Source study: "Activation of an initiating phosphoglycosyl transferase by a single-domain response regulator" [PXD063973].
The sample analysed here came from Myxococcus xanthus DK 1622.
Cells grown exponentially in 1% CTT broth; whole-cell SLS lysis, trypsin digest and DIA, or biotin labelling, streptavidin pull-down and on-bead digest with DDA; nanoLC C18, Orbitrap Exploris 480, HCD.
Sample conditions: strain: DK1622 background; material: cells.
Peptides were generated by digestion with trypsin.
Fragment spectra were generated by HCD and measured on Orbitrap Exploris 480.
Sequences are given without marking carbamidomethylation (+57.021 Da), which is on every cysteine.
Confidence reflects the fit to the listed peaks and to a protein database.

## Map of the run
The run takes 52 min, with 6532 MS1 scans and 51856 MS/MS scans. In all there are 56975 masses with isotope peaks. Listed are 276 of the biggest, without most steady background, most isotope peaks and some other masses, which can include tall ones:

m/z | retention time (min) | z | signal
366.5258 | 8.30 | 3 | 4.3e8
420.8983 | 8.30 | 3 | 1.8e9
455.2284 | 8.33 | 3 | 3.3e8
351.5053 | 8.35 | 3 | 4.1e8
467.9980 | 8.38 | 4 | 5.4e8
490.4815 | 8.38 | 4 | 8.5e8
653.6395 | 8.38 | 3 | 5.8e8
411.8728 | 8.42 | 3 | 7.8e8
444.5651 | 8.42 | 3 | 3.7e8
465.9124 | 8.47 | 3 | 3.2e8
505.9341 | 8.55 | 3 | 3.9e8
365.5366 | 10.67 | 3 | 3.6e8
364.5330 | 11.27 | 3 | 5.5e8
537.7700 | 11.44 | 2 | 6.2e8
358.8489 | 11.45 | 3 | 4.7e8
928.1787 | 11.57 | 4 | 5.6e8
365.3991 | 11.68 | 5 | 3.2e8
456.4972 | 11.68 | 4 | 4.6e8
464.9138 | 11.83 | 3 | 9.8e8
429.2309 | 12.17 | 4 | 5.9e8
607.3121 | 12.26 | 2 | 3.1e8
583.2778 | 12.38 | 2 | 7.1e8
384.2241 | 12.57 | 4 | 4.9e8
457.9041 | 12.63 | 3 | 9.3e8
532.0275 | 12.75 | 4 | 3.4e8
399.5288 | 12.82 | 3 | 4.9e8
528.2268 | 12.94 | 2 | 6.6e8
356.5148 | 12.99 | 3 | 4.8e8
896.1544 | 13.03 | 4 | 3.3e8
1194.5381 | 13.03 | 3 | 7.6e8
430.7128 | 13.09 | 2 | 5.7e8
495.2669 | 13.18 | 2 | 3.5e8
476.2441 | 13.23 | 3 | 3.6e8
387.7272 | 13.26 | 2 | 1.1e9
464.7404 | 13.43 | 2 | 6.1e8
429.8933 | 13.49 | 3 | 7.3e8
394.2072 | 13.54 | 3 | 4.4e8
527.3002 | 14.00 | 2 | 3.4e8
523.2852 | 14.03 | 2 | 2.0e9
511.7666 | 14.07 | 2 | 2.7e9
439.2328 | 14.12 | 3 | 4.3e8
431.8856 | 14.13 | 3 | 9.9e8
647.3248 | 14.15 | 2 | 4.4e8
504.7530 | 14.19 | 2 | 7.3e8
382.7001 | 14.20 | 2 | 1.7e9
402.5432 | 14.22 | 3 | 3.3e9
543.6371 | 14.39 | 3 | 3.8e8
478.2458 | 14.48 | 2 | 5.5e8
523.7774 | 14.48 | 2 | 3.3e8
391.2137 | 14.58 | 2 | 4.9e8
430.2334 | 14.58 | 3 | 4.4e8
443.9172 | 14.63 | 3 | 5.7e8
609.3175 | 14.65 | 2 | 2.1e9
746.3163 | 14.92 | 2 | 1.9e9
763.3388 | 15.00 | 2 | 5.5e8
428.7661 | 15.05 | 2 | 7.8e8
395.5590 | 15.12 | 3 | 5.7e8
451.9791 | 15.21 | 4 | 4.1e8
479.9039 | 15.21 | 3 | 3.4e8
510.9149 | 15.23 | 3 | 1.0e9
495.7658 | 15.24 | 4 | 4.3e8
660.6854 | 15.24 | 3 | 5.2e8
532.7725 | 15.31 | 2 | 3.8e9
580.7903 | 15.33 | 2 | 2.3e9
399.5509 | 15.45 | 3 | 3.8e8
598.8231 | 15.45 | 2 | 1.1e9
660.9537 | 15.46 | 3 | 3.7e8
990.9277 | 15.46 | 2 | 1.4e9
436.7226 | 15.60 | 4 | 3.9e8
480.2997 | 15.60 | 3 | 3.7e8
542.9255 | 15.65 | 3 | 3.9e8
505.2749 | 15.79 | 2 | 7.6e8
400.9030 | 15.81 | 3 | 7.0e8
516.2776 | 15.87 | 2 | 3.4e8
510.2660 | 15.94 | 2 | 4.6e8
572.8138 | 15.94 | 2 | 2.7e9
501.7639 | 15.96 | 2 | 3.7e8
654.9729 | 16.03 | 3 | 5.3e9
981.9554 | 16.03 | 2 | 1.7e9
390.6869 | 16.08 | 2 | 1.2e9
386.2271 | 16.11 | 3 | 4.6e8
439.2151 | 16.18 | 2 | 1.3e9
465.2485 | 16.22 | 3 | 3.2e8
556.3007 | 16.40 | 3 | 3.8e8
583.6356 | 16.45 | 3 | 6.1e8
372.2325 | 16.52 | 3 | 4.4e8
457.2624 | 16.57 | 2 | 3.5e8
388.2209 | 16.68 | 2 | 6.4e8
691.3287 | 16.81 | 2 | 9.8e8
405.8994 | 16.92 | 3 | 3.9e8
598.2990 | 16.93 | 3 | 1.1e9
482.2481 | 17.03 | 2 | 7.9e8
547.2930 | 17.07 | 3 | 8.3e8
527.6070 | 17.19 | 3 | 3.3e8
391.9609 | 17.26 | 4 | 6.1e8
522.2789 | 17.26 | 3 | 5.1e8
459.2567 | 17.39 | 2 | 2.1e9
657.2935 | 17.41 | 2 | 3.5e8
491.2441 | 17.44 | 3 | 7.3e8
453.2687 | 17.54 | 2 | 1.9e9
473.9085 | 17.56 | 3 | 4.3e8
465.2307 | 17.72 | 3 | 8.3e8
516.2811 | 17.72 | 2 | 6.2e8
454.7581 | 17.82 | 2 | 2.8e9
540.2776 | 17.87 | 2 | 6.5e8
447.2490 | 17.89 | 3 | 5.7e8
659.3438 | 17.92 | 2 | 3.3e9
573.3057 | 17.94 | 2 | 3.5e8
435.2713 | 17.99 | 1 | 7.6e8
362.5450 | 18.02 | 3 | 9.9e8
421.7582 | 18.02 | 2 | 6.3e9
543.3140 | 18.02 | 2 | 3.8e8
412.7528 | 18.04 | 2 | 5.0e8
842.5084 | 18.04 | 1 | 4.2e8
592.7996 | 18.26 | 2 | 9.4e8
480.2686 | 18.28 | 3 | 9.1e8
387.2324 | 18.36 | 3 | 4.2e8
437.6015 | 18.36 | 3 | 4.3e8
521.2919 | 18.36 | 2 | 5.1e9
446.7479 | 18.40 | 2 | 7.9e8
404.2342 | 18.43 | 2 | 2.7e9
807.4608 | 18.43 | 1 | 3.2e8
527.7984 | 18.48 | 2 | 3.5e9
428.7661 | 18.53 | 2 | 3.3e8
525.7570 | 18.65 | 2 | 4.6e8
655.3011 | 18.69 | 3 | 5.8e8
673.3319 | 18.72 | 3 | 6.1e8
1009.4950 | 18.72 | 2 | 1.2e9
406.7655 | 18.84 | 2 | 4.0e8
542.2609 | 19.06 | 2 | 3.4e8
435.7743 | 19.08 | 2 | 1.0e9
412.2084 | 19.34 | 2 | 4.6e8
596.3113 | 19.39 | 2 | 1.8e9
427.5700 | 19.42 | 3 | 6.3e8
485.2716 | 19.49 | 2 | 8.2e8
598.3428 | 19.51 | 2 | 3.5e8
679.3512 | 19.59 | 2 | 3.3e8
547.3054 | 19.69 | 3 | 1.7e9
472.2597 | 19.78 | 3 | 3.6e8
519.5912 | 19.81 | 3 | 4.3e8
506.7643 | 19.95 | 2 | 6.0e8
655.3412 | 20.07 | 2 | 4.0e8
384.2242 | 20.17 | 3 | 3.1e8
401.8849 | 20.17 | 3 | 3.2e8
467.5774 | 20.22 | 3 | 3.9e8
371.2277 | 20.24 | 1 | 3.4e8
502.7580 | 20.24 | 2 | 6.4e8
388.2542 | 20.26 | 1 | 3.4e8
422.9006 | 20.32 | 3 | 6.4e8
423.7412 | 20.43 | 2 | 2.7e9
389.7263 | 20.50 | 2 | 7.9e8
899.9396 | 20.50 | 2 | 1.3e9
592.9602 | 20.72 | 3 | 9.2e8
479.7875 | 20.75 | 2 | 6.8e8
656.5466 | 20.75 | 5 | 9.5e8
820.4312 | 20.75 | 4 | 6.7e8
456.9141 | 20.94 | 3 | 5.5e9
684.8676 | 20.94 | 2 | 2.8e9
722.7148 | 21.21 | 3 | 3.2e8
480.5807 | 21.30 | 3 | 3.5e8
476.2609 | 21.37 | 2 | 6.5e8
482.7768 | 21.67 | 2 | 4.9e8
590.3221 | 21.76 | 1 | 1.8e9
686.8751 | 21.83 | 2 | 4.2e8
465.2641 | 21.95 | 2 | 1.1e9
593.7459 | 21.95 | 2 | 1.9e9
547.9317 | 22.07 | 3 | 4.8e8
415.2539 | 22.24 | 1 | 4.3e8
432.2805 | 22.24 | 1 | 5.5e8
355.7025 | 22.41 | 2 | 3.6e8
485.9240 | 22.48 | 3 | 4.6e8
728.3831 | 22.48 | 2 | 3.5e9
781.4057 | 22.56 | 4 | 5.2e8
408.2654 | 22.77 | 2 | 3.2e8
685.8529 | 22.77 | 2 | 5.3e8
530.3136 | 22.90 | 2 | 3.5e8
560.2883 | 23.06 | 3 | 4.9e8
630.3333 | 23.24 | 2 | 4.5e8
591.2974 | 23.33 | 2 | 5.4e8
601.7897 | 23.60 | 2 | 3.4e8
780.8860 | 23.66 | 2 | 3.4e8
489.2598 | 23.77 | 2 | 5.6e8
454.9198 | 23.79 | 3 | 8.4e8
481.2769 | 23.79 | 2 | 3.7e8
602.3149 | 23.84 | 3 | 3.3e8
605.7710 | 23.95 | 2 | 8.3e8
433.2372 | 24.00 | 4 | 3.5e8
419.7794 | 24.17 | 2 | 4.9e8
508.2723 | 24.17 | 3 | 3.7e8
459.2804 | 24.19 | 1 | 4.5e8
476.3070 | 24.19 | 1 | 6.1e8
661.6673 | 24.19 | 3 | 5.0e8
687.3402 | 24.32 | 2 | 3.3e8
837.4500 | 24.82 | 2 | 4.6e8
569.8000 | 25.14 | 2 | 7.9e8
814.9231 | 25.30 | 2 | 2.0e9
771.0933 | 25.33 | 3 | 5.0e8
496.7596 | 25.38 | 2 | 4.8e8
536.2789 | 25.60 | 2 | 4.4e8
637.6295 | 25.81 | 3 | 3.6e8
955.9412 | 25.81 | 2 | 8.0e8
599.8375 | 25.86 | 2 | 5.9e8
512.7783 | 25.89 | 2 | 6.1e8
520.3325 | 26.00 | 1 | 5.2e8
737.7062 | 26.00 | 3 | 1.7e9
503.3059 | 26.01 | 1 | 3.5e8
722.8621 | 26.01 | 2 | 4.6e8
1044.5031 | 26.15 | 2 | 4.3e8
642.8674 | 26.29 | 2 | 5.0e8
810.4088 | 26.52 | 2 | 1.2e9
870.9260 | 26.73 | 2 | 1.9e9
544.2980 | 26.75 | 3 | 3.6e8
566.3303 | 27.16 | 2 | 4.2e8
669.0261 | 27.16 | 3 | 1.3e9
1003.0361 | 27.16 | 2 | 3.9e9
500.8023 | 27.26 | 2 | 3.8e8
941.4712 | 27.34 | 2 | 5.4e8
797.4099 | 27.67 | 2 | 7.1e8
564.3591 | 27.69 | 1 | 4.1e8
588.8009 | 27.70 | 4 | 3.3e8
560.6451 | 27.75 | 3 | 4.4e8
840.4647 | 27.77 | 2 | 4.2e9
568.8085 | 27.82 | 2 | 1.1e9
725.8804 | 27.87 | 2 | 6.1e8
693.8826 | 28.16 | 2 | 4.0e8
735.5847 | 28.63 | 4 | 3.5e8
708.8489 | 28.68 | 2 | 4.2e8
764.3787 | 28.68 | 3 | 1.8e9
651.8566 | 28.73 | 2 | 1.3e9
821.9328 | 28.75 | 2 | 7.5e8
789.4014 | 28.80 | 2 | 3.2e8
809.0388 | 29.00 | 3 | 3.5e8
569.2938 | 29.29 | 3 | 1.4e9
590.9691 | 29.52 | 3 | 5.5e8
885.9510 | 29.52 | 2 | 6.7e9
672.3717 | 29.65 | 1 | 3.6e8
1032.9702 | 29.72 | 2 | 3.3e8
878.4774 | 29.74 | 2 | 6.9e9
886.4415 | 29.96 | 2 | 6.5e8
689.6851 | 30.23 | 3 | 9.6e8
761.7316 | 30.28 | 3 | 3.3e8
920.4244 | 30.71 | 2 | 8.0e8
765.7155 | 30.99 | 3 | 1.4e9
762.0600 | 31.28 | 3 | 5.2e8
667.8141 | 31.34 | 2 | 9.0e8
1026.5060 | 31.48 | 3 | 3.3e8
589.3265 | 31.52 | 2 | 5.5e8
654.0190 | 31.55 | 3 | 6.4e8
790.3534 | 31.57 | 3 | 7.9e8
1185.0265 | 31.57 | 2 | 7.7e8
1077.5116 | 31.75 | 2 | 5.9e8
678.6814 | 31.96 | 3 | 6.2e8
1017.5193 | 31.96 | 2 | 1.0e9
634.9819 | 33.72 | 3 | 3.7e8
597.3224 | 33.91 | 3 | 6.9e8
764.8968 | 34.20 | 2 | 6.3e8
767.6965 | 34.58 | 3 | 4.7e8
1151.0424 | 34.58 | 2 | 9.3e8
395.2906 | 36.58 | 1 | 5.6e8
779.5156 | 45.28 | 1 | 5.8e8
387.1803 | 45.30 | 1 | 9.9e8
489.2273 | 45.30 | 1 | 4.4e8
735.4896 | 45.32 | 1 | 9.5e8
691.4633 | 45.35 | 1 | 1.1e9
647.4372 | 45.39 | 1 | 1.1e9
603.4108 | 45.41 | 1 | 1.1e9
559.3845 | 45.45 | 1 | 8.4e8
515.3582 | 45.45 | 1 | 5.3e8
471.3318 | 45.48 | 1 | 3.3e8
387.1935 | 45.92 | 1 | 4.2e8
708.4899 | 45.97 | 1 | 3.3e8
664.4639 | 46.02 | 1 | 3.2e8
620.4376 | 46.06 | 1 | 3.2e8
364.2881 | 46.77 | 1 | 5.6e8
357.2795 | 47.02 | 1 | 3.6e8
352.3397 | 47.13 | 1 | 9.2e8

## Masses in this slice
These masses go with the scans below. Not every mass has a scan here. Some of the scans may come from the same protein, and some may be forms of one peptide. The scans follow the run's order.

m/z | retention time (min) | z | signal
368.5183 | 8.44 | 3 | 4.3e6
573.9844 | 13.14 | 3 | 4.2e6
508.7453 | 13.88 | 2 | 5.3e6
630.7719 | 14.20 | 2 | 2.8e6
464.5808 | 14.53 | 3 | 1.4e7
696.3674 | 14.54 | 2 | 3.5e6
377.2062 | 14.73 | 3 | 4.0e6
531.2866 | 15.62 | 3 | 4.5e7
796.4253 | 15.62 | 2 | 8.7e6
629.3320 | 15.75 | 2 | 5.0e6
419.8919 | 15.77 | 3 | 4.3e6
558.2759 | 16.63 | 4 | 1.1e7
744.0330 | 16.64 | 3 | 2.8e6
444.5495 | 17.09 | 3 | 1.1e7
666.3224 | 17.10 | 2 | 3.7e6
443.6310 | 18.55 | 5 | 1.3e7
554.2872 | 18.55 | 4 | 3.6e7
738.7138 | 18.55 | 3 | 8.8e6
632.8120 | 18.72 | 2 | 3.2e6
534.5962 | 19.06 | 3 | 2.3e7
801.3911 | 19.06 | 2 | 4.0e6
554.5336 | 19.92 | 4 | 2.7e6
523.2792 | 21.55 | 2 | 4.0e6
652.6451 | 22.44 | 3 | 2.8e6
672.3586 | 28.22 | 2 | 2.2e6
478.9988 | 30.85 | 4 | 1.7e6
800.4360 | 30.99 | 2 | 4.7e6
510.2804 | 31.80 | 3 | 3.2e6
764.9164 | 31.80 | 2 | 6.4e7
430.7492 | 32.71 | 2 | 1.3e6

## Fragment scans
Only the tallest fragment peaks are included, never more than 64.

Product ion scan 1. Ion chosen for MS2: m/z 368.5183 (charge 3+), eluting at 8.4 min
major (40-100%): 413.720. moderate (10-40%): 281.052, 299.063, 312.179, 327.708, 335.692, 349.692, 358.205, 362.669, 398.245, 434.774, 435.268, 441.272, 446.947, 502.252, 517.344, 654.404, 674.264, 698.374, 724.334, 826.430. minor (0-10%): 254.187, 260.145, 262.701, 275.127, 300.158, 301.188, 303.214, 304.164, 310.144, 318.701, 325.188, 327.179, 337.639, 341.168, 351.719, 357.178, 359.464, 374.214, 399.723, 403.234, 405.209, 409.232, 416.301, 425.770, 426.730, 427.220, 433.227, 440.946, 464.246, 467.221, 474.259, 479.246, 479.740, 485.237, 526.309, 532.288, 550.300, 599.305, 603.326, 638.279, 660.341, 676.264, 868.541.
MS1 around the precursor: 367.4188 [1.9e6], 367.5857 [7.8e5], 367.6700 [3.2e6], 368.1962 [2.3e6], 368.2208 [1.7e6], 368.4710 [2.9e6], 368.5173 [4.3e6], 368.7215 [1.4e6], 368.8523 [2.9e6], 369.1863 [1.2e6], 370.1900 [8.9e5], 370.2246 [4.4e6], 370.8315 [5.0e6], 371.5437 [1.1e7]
Ion assignments:
  502.25 b4
  599.31 b5 +P
  300.16 b5^2+
  698.37 b6 +V
  349.69 b6^2+
  826.43 b7 +Q
  413.72 b7^2+
  479.25 b8^2+ +M
  405.21 b7-NH3^2+
  474.26 a4
  325.19 int(PVQ)
Suggested sequence: LNHHPVQMQ
Certainty: 90%
Alternative assignments: none close
Source protein: Elongation factor G 1 (fusA1, Q1D9P5)

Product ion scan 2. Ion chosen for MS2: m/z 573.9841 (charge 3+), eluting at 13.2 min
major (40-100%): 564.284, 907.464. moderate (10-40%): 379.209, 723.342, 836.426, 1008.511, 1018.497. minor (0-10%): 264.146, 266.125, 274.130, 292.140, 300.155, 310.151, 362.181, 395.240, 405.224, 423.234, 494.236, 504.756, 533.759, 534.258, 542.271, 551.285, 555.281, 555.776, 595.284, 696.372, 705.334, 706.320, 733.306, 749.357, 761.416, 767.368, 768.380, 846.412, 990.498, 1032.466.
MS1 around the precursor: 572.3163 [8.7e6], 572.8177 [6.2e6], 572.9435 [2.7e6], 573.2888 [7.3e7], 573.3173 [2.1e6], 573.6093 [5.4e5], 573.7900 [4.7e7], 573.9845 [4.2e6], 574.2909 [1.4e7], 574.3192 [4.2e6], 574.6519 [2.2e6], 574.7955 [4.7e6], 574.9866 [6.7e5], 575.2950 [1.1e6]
Ion assignments:
  696.37 y12^2+
  761.42 b7
Suggested sequence: VTKGDFIINQSNQKK
Certainty: 60%
Alternative assignments: none close
Source protein: Elongation factor G 1 (fusA1, Q1D9P5), if the peptide is right

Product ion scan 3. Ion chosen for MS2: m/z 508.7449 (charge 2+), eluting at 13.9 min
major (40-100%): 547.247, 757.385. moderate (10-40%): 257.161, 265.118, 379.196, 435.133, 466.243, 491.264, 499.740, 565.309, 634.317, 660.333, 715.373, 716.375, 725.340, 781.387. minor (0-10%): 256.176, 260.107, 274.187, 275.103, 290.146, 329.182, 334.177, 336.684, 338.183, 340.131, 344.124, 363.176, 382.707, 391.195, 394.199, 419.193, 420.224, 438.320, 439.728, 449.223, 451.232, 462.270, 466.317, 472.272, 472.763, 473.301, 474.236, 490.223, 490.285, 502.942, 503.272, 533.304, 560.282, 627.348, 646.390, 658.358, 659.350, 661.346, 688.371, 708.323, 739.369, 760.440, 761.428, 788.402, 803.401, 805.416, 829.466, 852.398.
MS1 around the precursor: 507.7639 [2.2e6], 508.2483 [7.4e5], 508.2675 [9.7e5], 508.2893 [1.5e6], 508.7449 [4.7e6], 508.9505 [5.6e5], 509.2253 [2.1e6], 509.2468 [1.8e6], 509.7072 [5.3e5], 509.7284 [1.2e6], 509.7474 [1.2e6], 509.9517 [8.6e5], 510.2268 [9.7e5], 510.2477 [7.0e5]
Ion assignments:
  290.15 y2 +DR
  419.19 y3 +E
  490.22 y4 +A
  547.25 y5 +G
  660.33 y6 +I
  757.39 y7 +P
  379.20 y7^2+
  260.11 b2 +QM
  265.12 y5-H2O^2+
  739.37 y7-H2O
  340.13 b3-NH3
  499.74 p-H2O^2+
Suggested sequence: QMPIGAEDR
Certainty: 99%
Alternative assignments: none close
Source protein: Elongation factor G 1 (fusA1, Q1D9P5)

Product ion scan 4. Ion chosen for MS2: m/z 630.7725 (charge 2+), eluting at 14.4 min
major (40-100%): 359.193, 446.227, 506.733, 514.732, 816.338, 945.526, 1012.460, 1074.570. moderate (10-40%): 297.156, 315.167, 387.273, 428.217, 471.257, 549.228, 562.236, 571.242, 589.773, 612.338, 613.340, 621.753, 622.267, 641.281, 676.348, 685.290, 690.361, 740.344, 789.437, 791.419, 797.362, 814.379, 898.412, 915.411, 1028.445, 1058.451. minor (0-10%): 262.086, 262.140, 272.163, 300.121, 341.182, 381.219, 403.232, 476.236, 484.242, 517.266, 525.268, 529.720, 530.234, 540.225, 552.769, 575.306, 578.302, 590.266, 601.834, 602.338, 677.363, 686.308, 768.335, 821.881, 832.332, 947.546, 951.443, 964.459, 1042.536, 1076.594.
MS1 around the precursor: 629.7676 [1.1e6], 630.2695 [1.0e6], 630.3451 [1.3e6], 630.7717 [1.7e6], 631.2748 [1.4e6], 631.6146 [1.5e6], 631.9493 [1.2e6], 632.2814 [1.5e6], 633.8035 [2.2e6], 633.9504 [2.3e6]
Ion assignments:
  381.22 y3 +AYK
  525.27 y5 +GS
  685.29 y6 +C
  816.34 y7 +M
  915.41 y8 +V
  1012.46 y9 +P
  506.73 y9^2+
  622.27 p-NH3^2+
Suggested sequence: M[+15.9949]TPVMCGSAYK
Certainty: 98%
Alternative assignments: none close
Source protein: Elongation factor G 1 (fusA1, Q1D9P5)

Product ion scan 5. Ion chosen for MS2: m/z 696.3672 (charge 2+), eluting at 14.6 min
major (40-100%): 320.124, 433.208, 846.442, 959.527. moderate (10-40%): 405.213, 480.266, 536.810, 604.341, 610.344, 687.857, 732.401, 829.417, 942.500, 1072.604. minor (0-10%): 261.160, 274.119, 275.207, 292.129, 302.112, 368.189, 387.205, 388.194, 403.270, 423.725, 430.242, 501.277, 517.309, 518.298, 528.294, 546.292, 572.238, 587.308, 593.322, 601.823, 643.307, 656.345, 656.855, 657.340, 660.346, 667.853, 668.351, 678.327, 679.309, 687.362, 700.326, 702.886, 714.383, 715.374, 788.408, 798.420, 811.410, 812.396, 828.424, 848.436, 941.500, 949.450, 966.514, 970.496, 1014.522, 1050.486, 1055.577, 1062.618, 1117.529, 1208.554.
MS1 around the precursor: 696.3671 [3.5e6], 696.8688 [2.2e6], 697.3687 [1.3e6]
Ion assignments:
  275.21 y2 +KK
  403.27 y3 +Q
  517.31 y4 +N
  604.34 y5 +S
  732.40 y6 +Q
  846.44 y7 +N
  423.73 y7^2+
  959.53 y8 +I
  480.27 y8^2+
  1072.60 y9 +I
  536.81 y9^2+
  610.34 y10^2+ +F
  667.85 y11^2+ +D
  320.12 b3 +GDF
  433.21 b4 +I
  546.29 b5 +I
  1117.53 b10
  714.38 y6-H2O
  715.37 y6-NH3
  828.42 y7-H2O
  829.42 y7-NH3
  942.50 y8-NH3
  1055.58 y9-NH3
  528.29 y9-NH3^2+
  302.11 b3-H2O
  643.31 b6-NH3
  292.13 a3
  405.21 a4
  518.30 a5
  687.36 p-H2O^2+
  687.86 p-NH3^2+
  261.16 int(FI)
  668.35 y11^2+ M+1
Suggested sequence: GDFIINQSNQKK
Certainty: 99%
Alternative assignments: none close
Source protein: Elongation factor G 1 (fusA1, Q1D9P5)

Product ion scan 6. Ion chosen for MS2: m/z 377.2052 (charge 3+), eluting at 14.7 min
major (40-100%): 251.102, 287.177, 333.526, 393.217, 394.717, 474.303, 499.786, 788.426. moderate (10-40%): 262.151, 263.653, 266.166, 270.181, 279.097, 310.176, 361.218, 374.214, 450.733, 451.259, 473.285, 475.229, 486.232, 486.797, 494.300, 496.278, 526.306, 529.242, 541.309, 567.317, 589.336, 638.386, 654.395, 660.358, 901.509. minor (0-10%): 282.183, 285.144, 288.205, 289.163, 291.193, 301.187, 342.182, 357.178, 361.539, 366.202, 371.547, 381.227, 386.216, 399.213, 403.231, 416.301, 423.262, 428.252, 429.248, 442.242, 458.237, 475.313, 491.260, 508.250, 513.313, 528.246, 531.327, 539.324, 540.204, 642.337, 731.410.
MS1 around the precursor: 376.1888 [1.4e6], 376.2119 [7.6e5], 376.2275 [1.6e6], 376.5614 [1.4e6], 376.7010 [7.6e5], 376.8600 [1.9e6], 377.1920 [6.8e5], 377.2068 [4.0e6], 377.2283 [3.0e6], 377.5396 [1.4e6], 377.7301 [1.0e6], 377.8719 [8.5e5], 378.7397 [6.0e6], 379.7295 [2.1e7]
Ion assignments:
  416.30 y3 +RLK
  531.33 y4 +D
  266.17 y4^2+
  660.36 y5 +E
  731.41 y6 +A
  366.20 y6^2+
  788.43 y7 +G
  394.72 y7^2+
  901.51 y8 +I
  451.26 y8^2+
  499.79 y9^2+ +P
  333.53 y9^3+
  342.18 b3 +MPI
  399.21 b4 +G
  513.31 y4-H2O
Suggested sequence: MPIGAEDRLK
Certainty: 99%
Alternative assignments: none close
Source protein: Elongation factor G 1 (fusA1, Q1D9P5)

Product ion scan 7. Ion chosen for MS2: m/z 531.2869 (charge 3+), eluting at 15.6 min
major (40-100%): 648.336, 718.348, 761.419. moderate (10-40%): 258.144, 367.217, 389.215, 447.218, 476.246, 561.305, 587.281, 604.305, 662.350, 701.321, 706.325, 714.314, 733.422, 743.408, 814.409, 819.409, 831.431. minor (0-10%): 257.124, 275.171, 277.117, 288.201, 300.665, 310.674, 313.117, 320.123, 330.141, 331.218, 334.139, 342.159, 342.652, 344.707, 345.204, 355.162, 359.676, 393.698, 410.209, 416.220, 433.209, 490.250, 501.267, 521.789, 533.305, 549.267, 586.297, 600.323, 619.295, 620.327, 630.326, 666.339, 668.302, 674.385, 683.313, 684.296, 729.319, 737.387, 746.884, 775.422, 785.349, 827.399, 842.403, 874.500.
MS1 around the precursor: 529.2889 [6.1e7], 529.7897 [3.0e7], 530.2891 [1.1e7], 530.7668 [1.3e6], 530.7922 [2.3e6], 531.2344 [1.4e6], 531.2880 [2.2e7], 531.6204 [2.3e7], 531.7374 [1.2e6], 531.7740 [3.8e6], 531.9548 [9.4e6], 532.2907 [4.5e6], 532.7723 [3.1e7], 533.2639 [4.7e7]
Ion assignments:
  275.17 y2 +QK
  389.22 y3 +N
  476.25 y4 +S
  604.31 y5 +Q
  718.35 y6 +N
  359.68 y6^2+
  831.43 y7 +I
  416.22 y7^2+
  746.88 y13^2+
  501.27 b5
  648.34 b6 +F
  761.42 b7 +I
  874.50 b8 +I
  258.14 y2-NH3
  586.30 y5-H2O
  587.28 y5-NH3
  701.32 y6-NH3
  814.41 y7-NH3
  630.33 b6-H2O
  743.41 b7-H2O
  733.42 a7
  320.12 int(GDF)
  330.14 int(NQS)
  433.21 int(GDFI)
Suggested sequence: VTKGDFIINQSNQK
Certainty: 99%
Alternative assignments: none close
Source protein: Elongation factor G 1 (fusA1, Q1D9P5)

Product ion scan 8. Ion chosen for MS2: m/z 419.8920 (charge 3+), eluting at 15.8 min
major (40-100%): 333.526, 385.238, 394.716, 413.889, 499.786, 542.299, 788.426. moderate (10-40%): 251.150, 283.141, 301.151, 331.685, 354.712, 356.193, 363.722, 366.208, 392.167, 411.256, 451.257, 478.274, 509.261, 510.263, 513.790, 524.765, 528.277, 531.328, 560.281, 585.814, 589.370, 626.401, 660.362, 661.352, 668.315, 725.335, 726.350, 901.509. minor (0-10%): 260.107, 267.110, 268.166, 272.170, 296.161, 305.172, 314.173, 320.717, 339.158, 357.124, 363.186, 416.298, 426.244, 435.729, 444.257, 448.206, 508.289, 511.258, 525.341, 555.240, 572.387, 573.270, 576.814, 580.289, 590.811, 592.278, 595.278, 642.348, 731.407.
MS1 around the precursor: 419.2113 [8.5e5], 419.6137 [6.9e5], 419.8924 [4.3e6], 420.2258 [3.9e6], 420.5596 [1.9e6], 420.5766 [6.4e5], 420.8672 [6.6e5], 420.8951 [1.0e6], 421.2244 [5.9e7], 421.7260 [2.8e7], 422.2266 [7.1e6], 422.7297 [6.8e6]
Relative to scan 6, the neutral mass is about 128.06 Da heavier. Recurring here: scan 6's y6, y6^2+, y7, y7^2+, y8, y8^2+, y9^2+ and y9^3+.
Ion assignments:
  416.30 y3 +RLK
  531.33 y4 +D
  660.36 y5 +E
  731.41 y6 +A
  366.21 y6^2+
  788.43 y7 +G
  394.72 y7^2+
  901.51 y8 +I
  451.26 y8^2+
  499.79 y9^2+ +P
  333.53 y9^3+
  260.11 b2 +QM
  580.29 b6-H2O
  413.89 p-H2O^3+
  268.17 int(PIG)
Suggested sequence: QMPIGAEDRLK
Certainty: 99%
Alternative assignments: none close
Source protein: Elongation factor G 1 (fusA1, Q1D9P5)

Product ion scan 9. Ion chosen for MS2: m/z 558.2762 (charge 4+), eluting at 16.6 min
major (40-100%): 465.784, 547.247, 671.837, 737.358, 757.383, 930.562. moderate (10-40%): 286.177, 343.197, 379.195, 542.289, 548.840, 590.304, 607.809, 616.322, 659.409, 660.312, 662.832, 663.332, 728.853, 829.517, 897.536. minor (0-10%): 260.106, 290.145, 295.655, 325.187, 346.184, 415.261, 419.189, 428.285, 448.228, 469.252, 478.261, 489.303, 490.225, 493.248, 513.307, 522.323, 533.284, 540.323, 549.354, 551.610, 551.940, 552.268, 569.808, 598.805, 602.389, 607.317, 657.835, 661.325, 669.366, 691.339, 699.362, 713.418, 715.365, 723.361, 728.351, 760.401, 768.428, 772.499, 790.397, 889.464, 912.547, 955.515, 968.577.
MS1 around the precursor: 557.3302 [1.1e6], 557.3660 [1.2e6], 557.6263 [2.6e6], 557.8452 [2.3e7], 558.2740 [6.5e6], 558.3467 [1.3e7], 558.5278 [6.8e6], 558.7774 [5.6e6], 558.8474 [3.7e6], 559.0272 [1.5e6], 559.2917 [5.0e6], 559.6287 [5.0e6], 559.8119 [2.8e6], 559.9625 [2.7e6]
Against scan 3, this peptide measures about 1213.60 Da heavier. Shared peaks include that scan's y2, y3, y4, y5, y7 and y7^2+.
Ion assignments:
  290.15 y2 +DR
  419.19 y3 +E
  490.23 y4 +A
  547.25 y5 +G
  757.38 y7 +PI
  379.20 y7^2+
  955.52 b8
  478.26 b8^2+
  542.29 b9^2+ +Q
  607.81 b10^2+ +M
  671.84 b11^2+ +Q
  448.23 b11^3+
  737.36 b12^2+ +M
  469.25 b8-H2O^2+
  533.28 b9-H2O^2+
  598.81 b10-H2O^2+
  662.83 b11-H2O^2+
  728.35 b12-H2O^2+
  260.11 int(QM)
  325.19 int(PVQ)
  663.33 b11-H2O^2+ M+1
  728.85 b12-H2O^2+ M+1
Suggested sequence: EKLNHHPVQMQMPIGAEDR
Certainty: 99%
Alternative assignments: none close
Source protein: Elongation factor G 1 (fusA1, Q1D9P5)

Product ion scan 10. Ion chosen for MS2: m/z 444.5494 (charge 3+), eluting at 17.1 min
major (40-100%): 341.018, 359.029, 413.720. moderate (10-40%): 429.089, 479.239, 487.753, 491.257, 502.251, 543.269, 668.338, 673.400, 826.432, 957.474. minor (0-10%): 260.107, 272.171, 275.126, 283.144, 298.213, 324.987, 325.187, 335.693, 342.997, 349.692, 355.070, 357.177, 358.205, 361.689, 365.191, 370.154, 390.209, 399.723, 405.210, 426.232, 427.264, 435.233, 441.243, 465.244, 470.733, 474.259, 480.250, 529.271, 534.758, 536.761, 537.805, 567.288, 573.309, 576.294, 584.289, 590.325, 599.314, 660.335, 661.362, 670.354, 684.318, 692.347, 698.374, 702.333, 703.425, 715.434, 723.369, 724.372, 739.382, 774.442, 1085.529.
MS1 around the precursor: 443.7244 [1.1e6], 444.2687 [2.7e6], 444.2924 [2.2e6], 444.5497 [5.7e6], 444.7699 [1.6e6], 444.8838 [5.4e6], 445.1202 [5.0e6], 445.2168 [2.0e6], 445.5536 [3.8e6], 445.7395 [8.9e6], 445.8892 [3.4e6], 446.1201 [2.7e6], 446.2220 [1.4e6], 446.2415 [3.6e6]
Against scan 1, the neutral mass is about 228.09 Da heavier. Shared peaks include that scan's b4, b6, b6^2+, b7, b7^2+ and b8^2+.
Ion assignments:
  365.19 b3 +LNH
  502.25 b4 +H
  698.37 b6 +PV
  349.69 b6^2+
  826.43 b7 +Q
  413.72 b7^2+
  957.47 b8 +M
  479.24 b8^2+
  1085.53 b9 +Q
  543.27 b9^2+
  405.21 b7-NH3^2+
  534.76 b9-NH3^2+
  474.26 a4
  325.19 int(PVQ)
  584.29 int(PVQMQ)
Suggested sequence: LNHHPVQMQMP
Certainty: 99%
Alternative assignments: none close
Source protein: Elongation factor G 1 (fusA1, Q1D9P5)

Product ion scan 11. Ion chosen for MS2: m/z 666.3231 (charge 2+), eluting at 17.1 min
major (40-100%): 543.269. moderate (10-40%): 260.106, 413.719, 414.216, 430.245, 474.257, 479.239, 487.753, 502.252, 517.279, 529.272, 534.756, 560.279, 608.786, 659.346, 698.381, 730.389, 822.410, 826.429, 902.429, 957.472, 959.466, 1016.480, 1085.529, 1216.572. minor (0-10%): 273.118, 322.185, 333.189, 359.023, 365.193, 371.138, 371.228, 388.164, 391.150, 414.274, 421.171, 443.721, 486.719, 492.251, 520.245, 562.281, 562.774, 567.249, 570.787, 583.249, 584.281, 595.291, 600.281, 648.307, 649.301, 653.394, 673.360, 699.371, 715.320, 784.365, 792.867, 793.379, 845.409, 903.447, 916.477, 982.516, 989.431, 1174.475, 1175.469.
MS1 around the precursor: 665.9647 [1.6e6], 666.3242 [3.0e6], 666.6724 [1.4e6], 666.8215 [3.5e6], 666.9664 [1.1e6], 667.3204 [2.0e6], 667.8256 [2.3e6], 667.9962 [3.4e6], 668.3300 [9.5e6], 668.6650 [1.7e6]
The same neutral mass as scan 10, at another charge and at about the same time. Recurring here: scan 10's b3, b4, b7, b7^2+, b8, b8^2+, b9 and b9^2+.
Ion assignments:
  365.19 b3 +LNH
  502.25 b4 +H
  826.43 b7 +PVQ
  413.72 b7^2+
  957.47 b8 +M
  479.24 b8^2+
  1085.53 b9 +Q
  543.27 b9^2+
  1216.57 b10 +M
  608.79 b10^2+
  534.76 b9-NH3^2+
  600.28 b10-NH3^2+
  474.26 a4
  260.11 int(QM)
  388.16 int(QMQ)
  391.15 int(MQM)
Suggested sequence: LNHHPVQMQMP
Certainty: 99%
Alternative assignments: none close
Source protein: Elongation factor G 1 (fusA1, Q1D9P5)

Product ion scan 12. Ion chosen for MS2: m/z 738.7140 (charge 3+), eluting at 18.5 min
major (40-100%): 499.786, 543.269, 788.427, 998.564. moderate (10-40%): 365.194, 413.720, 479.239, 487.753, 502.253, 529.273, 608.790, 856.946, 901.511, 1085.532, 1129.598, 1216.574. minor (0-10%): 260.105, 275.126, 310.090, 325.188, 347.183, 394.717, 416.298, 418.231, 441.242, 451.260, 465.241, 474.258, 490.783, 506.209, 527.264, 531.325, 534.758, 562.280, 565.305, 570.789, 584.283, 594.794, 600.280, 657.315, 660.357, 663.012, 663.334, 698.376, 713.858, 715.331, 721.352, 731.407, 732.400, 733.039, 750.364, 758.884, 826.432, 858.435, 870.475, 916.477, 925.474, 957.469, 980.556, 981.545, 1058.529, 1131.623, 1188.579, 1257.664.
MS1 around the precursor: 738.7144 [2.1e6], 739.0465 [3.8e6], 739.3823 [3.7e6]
Against scan 11, this peptide measures about 882.49 Da heavier. Shared peaks include scan 11's b7, b7^2+, b8, b8^2+, b9, b9^2+, b10 and b10^2+.
Ion assignments:
  416.30 y3 +RLK
  531.33 y4 +D
  731.41 y6 +AE
  788.43 y7 +G
  394.72 y7^2+
  901.51 y8 +I
  451.26 y8^2+
  998.56 y9 +P
  499.79 y9^2+
  1129.60 y10 +M
  565.31 y10^2+
  1257.66 y11 +Q
  758.88 y13^2+ +QM
  856.95 y15^2+ +PV
  925.47 y16^2+ +H
  365.19 b3 +LNH
  502.25 b4 +H
  698.38 b6 +PV
  826.43 b7 +Q
  413.72 b7^2+
  957.47 b8 +M
  479.24 b8^2+
  1085.53 b9 +Q
  543.27 b9^2+
  1216.57 b10 +M
  608.79 b10^2+
  657.32 b11^2+ +P
  713.86 b12^2+ +I
  980.56 y9-H2O
  981.55 y9-NH3
  490.78 y9-H2O^2+
  750.36 y13-NH3^2+
  916.48 y16-H2O^2+
  347.18 b3-H2O
  534.76 b9-NH3^2+
  600.28 b10-NH3^2+
  474.26 a4
  1188.58 a10
  733.04 p-NH3^3+
  260.11 int(QM)
  275.13 int(HH)
  325.19 int(PVQ)
  584.28 int(PVQMQ)
  715.33 int(PVQMQM)
Suggested sequence: LNHHPVQMQMPIGAEDRLK
Certainty: 99%
Alternative assignments: none close
Source protein: Elongation factor G 1 (fusA1, Q1D9P5)

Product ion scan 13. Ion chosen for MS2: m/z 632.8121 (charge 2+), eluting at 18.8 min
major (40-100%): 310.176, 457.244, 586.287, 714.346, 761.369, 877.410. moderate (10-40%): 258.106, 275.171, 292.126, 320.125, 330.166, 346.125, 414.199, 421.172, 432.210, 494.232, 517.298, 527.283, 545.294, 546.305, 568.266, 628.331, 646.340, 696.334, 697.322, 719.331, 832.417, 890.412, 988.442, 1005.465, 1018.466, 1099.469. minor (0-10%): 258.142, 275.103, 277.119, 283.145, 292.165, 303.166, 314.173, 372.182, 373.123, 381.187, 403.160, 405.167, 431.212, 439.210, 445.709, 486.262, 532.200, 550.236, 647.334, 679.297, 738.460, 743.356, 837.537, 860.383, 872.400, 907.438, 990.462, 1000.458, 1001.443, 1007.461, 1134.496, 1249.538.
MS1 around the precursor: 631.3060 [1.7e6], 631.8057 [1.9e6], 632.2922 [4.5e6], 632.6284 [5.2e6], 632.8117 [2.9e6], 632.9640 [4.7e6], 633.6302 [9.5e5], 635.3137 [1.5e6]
Ion assignments:
  275.17 y2 +QK
  719.33 y6
  832.42 y7 +I
  320.13 b3 +GDF
  990.46 b9
  258.14 y2-NH3
  292.13 a3
Suggested sequence: GDFIIN[+0.9840]QSNQK
Certainty: 40%
Alternative assignments: GDFIINQSN[+0.9840]QK, probability 15%
Source protein: Elongation factor G 1 (fusA1, Q1D9P5), if the peptide is right

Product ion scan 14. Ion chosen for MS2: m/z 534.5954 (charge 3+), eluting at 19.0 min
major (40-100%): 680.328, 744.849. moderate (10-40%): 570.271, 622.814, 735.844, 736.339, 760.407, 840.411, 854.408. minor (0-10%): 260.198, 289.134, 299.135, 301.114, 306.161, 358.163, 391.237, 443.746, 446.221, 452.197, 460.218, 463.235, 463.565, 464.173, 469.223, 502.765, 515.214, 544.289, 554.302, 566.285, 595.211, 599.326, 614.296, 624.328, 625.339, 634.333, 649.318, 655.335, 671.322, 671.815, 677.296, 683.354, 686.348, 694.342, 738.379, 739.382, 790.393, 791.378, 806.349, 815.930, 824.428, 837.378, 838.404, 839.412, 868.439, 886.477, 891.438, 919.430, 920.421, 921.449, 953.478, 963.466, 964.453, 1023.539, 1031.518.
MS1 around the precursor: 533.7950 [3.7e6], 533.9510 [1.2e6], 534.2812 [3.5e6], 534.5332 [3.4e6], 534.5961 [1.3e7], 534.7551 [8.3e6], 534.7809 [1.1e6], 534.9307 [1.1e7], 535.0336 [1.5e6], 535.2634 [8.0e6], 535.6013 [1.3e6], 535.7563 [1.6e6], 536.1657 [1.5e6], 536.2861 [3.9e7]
Ion assignments:
  306.16 y2 +MR
  469.22 y3 +Y
  570.27 y4 +T
  683.35 y5 +L
  868.44 y7 +GQ
  1031.52 y8 +Y
  622.81 y10^2+ +GR
  680.33 y11^2+ +D
  744.85 y12^2+ +E
  358.16 b3 +LED
  791.38 b7
  919.43 b8 +Q
  460.22 b8^2+
  289.13 y2-NH3
  452.20 y3-NH3
  614.30 y10-NH3^2+
  671.32 y11-H2O^2+
  671.82 y11-NH3^2+
  735.84 y12-H2O^2+
  736.34 y12-NH3^2+
  891.44 a8
Suggested sequence: LEDGRYGQLTYMR
Certainty: 99%
Alternative assignments: none close
Source protein: Elongation factor G 1 (fusA1, Q1D9P5)
Apparently also in the isolation window: DVDNAYMIK, charge 2, m/z 534.76; its peaks: y2 260.20, y3 391.24, b5 515.21, y4 554.30, y5 625.34, y6 739.38, y7 854.41, y8 953.48

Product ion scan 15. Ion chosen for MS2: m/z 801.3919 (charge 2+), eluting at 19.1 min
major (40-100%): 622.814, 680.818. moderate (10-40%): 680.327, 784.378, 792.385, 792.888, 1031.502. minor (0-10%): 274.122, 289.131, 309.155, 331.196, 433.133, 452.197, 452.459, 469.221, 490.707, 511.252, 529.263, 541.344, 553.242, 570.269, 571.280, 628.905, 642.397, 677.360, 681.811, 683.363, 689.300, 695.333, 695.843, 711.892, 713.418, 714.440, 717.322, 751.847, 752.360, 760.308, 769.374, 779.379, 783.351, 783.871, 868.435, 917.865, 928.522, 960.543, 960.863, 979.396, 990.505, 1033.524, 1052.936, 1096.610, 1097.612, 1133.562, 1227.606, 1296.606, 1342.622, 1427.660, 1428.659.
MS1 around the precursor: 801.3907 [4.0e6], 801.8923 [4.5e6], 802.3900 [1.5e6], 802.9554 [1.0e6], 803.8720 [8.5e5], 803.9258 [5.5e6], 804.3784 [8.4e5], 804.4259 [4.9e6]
The same neutral mass as scan 14, at another charge and at about the same time. Shared peaks include scan 14's y3, y4, y5, y7, y8, y10^2+ and y11^2+.
Ion assignments:
  469.22 y3 +YMR
  570.27 y4 +T
  683.36 y5 +L
  868.44 y7 +GQ
  1031.50 y8 +Y
  622.81 y10^2+ +GR
  680.33 y11^2+ +D
  571.28 b5
  1133.56 b10
  1296.61 b11 +Y
  1427.66 b12 +M
  289.13 y2-NH3
  452.20 y3-NH3
  553.24 y4-NH3
  1227.61 y10-NH3
  1342.62 y11-NH3
  717.32 b6-NH3
  792.39 p-H2O^2+
  792.89 p-NH3^2+
  1428.66 b12 M+1
Suggested sequence: LEDGRYGQLTYMR
Certainty: 99%
Alternative assignments: none close
Source protein: Elongation factor G 1 (fusA1, Q1D9P5)
Apparently also in the isolation window: M[+15.9949]DSTPTTSAAPAASPASQATPVAVR, charge 3, m/z 801.06; its peaks: y5 541.34, y6 642.40, y9 928.52, y11 1096.61

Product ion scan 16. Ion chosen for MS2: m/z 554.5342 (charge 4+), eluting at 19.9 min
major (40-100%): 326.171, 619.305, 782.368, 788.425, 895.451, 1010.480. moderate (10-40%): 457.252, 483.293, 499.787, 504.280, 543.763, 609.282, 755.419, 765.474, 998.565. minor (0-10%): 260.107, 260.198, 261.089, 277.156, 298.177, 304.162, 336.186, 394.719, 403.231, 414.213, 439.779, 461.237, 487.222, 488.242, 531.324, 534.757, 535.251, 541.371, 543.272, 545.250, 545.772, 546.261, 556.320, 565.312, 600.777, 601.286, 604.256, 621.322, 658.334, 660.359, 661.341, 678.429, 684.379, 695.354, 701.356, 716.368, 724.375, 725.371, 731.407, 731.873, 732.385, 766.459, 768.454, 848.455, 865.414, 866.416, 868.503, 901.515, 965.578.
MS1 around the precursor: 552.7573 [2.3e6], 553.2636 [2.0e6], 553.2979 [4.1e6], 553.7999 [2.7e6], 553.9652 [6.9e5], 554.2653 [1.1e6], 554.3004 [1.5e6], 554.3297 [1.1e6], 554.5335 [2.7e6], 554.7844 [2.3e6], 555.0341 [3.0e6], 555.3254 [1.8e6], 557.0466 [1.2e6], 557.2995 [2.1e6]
Against scan 12, the neutral mass is about 0.99 Da heavier. Recurring here: that scan's y4, y6, y7, y7^2+, y8, y9, y9^2+ and y10^2+. Shifted by that mass, divided by the ion's charge: scan 12's b7^2+ to 414.21, b9^2+ to 543.76, b10^2+ to 609.28.
Ion assignments:
  260.20 y2 +LK
  531.32 y4 +DR
  731.41 y6 +AE
  788.43 y7 +G
  394.72 y7^2+
  901.52 y8 +I
  998.57 y9 +P
  499.79 y9^2+
  565.31 y10^2+ +M
  701.36 y18^3+
  414.21 b7^2+
  543.76 b9^2+ +MQ
  609.28 b10^2+ +M
  534.76 b9-H2O^2+
  535.25 b9-NH3^2+
  600.78 b10-NH3^2+
Suggested sequence: LN[+0.9840]HHPVQMQMPIGAEDRLK
Certainty: 75%
Alternative assignments: LNHHPVQ[+0.9840]MQMPIGAEDRLK, probability 10%; LNHHPVQMQ[+0.9840]MPIGAEDRLK, probability 5%
Source protein: Elongation factor G 1 (fusA1, Q1D9P5)

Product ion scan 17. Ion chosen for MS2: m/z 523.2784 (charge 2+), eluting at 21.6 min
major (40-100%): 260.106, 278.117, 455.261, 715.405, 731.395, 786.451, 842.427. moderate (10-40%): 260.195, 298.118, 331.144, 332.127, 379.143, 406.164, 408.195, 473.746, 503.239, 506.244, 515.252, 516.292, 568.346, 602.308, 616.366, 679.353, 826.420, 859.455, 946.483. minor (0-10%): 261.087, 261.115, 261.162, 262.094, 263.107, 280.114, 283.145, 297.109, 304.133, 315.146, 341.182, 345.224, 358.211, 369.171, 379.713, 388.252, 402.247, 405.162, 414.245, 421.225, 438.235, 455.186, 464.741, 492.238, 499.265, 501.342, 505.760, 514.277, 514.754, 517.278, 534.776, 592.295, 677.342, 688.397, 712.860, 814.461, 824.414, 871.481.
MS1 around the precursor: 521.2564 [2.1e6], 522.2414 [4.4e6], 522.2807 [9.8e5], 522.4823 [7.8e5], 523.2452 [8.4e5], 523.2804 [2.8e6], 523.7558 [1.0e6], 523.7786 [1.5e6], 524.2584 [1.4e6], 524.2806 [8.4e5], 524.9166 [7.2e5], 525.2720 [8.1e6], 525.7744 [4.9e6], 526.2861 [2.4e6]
Ion assignments:
  358.21 y3 +NPK
  455.26 y4 +P
  568.35 y5 +L
  786.45 y7 +AF
  946.48 y8 +C
  473.75 y8^2+
  260.11 b2 +VC
  331.14 b3 +A
  341.18 y3-NH3
  438.24 y4-NH3
  514.28 p-H2O^2+
  261.16 int(FL)
  379.14 int(CAF)
Suggested sequence: VCAFLPNPK
Certainty: 99%
Alternative assignments: none close
Source protein: Elongation factor G 1 (fusA1, Q1D9P5)

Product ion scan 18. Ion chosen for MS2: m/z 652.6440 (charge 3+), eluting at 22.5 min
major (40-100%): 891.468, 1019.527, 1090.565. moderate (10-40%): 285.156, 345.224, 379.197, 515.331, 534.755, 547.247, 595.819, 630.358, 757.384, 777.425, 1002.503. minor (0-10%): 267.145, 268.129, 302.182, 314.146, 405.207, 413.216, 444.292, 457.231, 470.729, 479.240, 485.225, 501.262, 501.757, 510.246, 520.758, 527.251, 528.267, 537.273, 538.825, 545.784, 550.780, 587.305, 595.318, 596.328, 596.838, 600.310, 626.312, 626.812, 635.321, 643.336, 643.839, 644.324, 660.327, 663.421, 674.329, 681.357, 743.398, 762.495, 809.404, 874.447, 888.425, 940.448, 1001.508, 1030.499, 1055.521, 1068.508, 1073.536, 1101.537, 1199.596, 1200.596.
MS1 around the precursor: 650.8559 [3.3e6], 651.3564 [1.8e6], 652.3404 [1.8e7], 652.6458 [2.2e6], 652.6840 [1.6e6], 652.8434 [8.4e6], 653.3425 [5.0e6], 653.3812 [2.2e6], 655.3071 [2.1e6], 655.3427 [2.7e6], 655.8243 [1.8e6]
Against scan 9, this peptide measures about 274.17 Da lighter. Recurring here: scan 9's y5, y7 and y7^2+. Shifted by that mass, divided by the ion's charge: scan 9's b9^2+ to 405.21 (b7^2+ here), b10^2+ to 470.73 (b8^2+ here), b11^2+ to 534.76 (b9^2+ here).
Ion assignments:
  547.25 y5
  660.33 y6 +I
  757.38 y7 +P
  379.20 y7^2+
  888.43 y8 +M
  485.23 b4
  809.40 b7 +PVQ
  405.21 b7^2+
  940.45 b8 +M
  470.73 b8^2+
  1068.51 b9 +Q
  534.76 b9^2+
  457.23 a4
Suggested sequence: LN[-17.0265]HHPVQMQMPIGAEDR
Certainty: 70%
Alternative assignments: none close
Source protein: Elongation factor G 1 (fusA1, Q1D9P5), if the peptide is right

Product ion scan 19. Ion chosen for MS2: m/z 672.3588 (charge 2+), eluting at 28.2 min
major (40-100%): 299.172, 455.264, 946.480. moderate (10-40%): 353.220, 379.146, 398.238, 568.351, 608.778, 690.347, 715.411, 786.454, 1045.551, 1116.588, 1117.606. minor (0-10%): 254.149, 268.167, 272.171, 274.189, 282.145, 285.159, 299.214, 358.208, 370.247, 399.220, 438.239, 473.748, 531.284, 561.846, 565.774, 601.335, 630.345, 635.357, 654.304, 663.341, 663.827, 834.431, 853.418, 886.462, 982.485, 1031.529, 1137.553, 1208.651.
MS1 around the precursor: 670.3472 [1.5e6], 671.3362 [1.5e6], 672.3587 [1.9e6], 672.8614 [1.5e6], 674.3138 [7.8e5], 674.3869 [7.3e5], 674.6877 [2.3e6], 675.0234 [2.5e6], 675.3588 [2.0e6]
Relative to scan 17, the neutral mass is about 298.16 Da heavier. The peaks in common include that scan's y3, y4, y5, y7, y8 and y8^2+.
Ion assignments:
  358.21 y3 +NPK
  455.26 y4 +P
  568.35 y5 +L
  715.41 y6 +F
  786.45 y7 +A
  946.48 y8 +C
  473.75 y8^2+
  1045.55 y9 +V
  1116.59 y10 +A
  299.17 b3 +LNA
  398.24 b4 +V
  438.24 y4-NH3
  282.15 b3-NH3
  370.25 a4
  379.15 int(CAF)
Suggested sequence: LNAVCAFLPNPK
Certainty: 99%
Alternative assignments: none close
Source protein: Elongation factor G 1 (fusA1, Q1D9P5)

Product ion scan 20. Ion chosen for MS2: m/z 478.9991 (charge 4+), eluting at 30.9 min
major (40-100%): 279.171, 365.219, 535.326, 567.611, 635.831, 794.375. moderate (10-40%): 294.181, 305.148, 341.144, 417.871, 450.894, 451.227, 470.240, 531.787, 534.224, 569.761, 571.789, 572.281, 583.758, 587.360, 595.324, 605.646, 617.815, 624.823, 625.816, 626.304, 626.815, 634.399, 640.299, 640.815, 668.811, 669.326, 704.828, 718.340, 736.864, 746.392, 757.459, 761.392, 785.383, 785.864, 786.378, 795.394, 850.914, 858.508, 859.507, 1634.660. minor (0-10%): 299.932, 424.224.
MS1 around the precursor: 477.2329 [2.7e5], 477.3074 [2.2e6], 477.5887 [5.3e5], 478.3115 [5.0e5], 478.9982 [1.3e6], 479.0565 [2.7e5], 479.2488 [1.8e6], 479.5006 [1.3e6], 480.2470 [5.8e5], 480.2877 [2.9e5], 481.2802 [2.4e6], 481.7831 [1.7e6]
Ion assignments:
  294.18 y2 +FK
  365.22 y3 +A
  535.33 y5 +GL
  634.40 y6 +V
  635.83 y11^2+
  424.22 y11^3+
  736.86 y13^2+ +SD
  794.38 y14^2+ +D
  850.91 y15^2+ +L
  567.61 y15^3+
  640.30 b11^2+
  718.34 b13^2+ +VG
  785.86 y14-NH3^2+
Suggested sequence: VILDSDPEKPFVGLAFK plus a calcium ion in place of two protons (+37.947 Da), site not determined
Certainty: 90%
Alternative assignments: none close
Source protein: Elongation factor G 1 (fusA1, Q1D9P5)

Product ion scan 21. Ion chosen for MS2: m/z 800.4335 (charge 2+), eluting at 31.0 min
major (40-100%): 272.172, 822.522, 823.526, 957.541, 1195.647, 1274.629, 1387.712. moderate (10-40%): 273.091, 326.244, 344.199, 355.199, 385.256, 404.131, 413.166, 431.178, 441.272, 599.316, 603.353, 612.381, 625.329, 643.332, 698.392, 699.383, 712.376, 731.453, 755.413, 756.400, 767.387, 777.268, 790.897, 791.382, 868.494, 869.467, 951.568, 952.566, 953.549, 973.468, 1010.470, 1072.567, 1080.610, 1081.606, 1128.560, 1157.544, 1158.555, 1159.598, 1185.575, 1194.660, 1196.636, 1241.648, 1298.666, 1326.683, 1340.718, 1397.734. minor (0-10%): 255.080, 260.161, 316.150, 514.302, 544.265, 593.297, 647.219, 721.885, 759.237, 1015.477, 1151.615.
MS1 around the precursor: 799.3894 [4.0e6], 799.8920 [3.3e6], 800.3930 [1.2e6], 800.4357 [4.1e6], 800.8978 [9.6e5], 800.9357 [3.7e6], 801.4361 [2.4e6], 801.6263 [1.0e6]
Ion assignments:
  260.16 y3 +GLA
  603.35 y6 +PFV
  731.45 y7 +K
  957.54 y9 +PE
  1072.57 y10 +D
  1159.60 y11 +S
  1274.63 y12 +D
  1387.71 y13 +L
  326.24 b3 +VIL
  441.27 b4 +D
  643.33 b6 +SD
  1241.65 b11
  1340.72 b12 +V
  1397.73 b13 +G
  316.15 int(LDS)
  344.20 int(PFV)
  355.20 int(PEK)
  431.18 int(LDSD)
  514.30 int(PFVGL)
  599.32 int(PEKPF)
  698.39 int(PEKPFV)
Suggested sequence: VILDSDPEKPFVGLA
Certainty: 99%
Alternative assignments: none close
Source protein: Elongation factor G 1 (fusA1, Q1D9P5)

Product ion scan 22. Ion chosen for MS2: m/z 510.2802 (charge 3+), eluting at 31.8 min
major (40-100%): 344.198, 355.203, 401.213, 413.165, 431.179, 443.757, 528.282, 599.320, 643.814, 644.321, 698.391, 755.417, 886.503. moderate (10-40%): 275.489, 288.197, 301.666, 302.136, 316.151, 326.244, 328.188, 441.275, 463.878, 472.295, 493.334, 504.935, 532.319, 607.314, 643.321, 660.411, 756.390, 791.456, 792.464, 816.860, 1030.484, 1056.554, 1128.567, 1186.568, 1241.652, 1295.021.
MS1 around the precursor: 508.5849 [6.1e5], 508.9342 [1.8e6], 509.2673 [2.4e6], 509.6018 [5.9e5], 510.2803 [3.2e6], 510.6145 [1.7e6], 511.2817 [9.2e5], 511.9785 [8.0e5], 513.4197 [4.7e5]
Relative to scan 21, this peptide measures about 71.03 Da lighter. Shared peaks include scan 21's b3, b4, b6 and b11. Moved by the same mass: that scan's y6 to 532.32 (y5 here), y7 to 660.41 (y6 here), y9 to 886.50 (y8 here).
Ion assignments:
  288.20 y3 +VGL
  532.32 y5 +PF
  660.41 y6 +K
  886.50 y8 +PE
  443.76 y8^2+
  326.24 b3 +VIL
  441.28 b4 +D
  643.32 b6 +SD
  1241.65 b11
  1186.57 y11-NH3
  316.15 int(LDS)
  344.20 int(PFV)
  431.18 int(LDSD)
  472.30 int(KPFV)
  599.32 int(PEKPF)
  698.39 int(PEKPFV)
Suggested sequence: VILDSDPEKPFVGL
Certainty: 85%
Alternative assignments: none close
Source protein: Elongation factor G 1 (fusA1, Q1D9P5)

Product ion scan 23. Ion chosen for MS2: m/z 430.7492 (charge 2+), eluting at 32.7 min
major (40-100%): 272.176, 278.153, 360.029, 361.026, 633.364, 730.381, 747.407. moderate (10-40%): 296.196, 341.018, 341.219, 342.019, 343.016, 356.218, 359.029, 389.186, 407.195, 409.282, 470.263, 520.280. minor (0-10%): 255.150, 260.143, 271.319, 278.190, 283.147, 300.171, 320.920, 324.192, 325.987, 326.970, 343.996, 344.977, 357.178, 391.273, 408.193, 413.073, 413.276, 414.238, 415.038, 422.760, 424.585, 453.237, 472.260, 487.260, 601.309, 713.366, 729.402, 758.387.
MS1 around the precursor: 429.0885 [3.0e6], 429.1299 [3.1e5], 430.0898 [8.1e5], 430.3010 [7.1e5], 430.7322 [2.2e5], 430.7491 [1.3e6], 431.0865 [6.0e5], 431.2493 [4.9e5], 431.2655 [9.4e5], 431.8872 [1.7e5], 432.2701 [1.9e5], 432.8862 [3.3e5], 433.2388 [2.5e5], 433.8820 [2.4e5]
Ion assignments:
  278.15 y2 +MK
  407.20 y3 +E
  520.28 y4 +I
  633.36 y5 +L
  747.41 y6 +N
  341.22 b3 +INL
  260.14 y2-H2O
  389.19 y3-H2O
  729.40 y6-H2O
  730.38 y6-NH3
  324.19 b3-NH3
  356.22 int(LIE)
  470.26 int(NLIE)
  487.26 int(LIEM)
Suggested sequence: INLIEMK
Certainty: 99%
Alternative assignments: none close
Source protein: Elongation factor G 1 (fusA1, Q1D9P5)

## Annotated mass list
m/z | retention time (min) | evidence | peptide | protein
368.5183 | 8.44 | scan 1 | LNHHPVQMQ | fusA1
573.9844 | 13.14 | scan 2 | VTKGDFIINQSNQKK (uncertain) | fusA1, if the peptide is right
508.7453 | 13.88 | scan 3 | QMPIGAEDR | fusA1
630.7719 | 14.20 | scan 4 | M[+15.9949]TPVMCGSAYK | fusA1
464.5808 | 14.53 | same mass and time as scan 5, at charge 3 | GDFIINQSNQKK | fusA1
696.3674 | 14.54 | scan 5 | GDFIINQSNQKK | fusA1
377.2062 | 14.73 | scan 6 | MPIGAEDRLK | fusA1
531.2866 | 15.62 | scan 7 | VTKGDFIINQSNQK | fusA1
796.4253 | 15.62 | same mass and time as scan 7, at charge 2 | VTKGDFIINQSNQK | fusA1
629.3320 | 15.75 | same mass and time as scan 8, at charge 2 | QMPIGAEDRLK | fusA1
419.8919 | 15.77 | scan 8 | QMPIGAEDRLK | fusA1
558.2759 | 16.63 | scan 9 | EKLNHHPVQMQMPIGAEDR | fusA1
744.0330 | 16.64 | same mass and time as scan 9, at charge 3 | EKLNHHPVQMQMPIGAEDR | fusA1
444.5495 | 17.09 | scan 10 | LNHHPVQMQMP | fusA1
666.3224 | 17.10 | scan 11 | LNHHPVQMQMP | fusA1
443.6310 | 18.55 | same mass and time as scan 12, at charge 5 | LNHHPVQMQMPIGAEDRLK | fusA1
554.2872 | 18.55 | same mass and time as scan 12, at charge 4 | LNHHPVQMQMPIGAEDRLK | fusA1
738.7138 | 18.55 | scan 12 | LNHHPVQMQMPIGAEDRLK | fusA1
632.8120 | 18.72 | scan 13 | GDFIIN[+0.9840]QSNQK (only a guess) | fusA1, if the peptide is right
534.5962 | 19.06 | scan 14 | LEDGRYGQLTYMR | fusA1
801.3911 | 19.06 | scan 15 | LEDGRYGQLTYMR | fusA1
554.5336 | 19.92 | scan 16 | LN[+0.9840]HHPVQMQMPIGAEDRLK (site uncertain) | fusA1
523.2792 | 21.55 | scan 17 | VCAFLPNPK | fusA1
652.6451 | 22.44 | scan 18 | LN[-17.0265]HHPVQMQMPIGAEDR (uncertain) | fusA1, if the peptide is right
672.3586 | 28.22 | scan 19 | LNAVCAFLPNPK | fusA1
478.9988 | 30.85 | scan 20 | VILDSDPEKPFVGLAFK with a calcium ion in place of two protons (+37.947 Da); the site is not settled | fusA1
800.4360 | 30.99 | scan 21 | VILDSDPEKPFVGLA | fusA1
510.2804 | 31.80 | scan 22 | VILDSDPEKPFVGL | fusA1
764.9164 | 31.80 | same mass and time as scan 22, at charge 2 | VILDSDPEKPFVGL | fusA1
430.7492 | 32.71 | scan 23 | INLIEMK | fusA1

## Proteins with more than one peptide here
- Scans 1, 3, 4, 5, 6, 7, 8, 9, 10, 11, 12, 14, 15, 16, 17, 19, 20, 21, 22 and 23: 17 peptides of Elongation factor G 1 (fusA1, Q1D9P5). These scans cover residues 156-176, 179-185, 256-266, 274-285, 301-330 and 336-350 of its 704 residues. Scans 2, 13 and 18 may belong here too.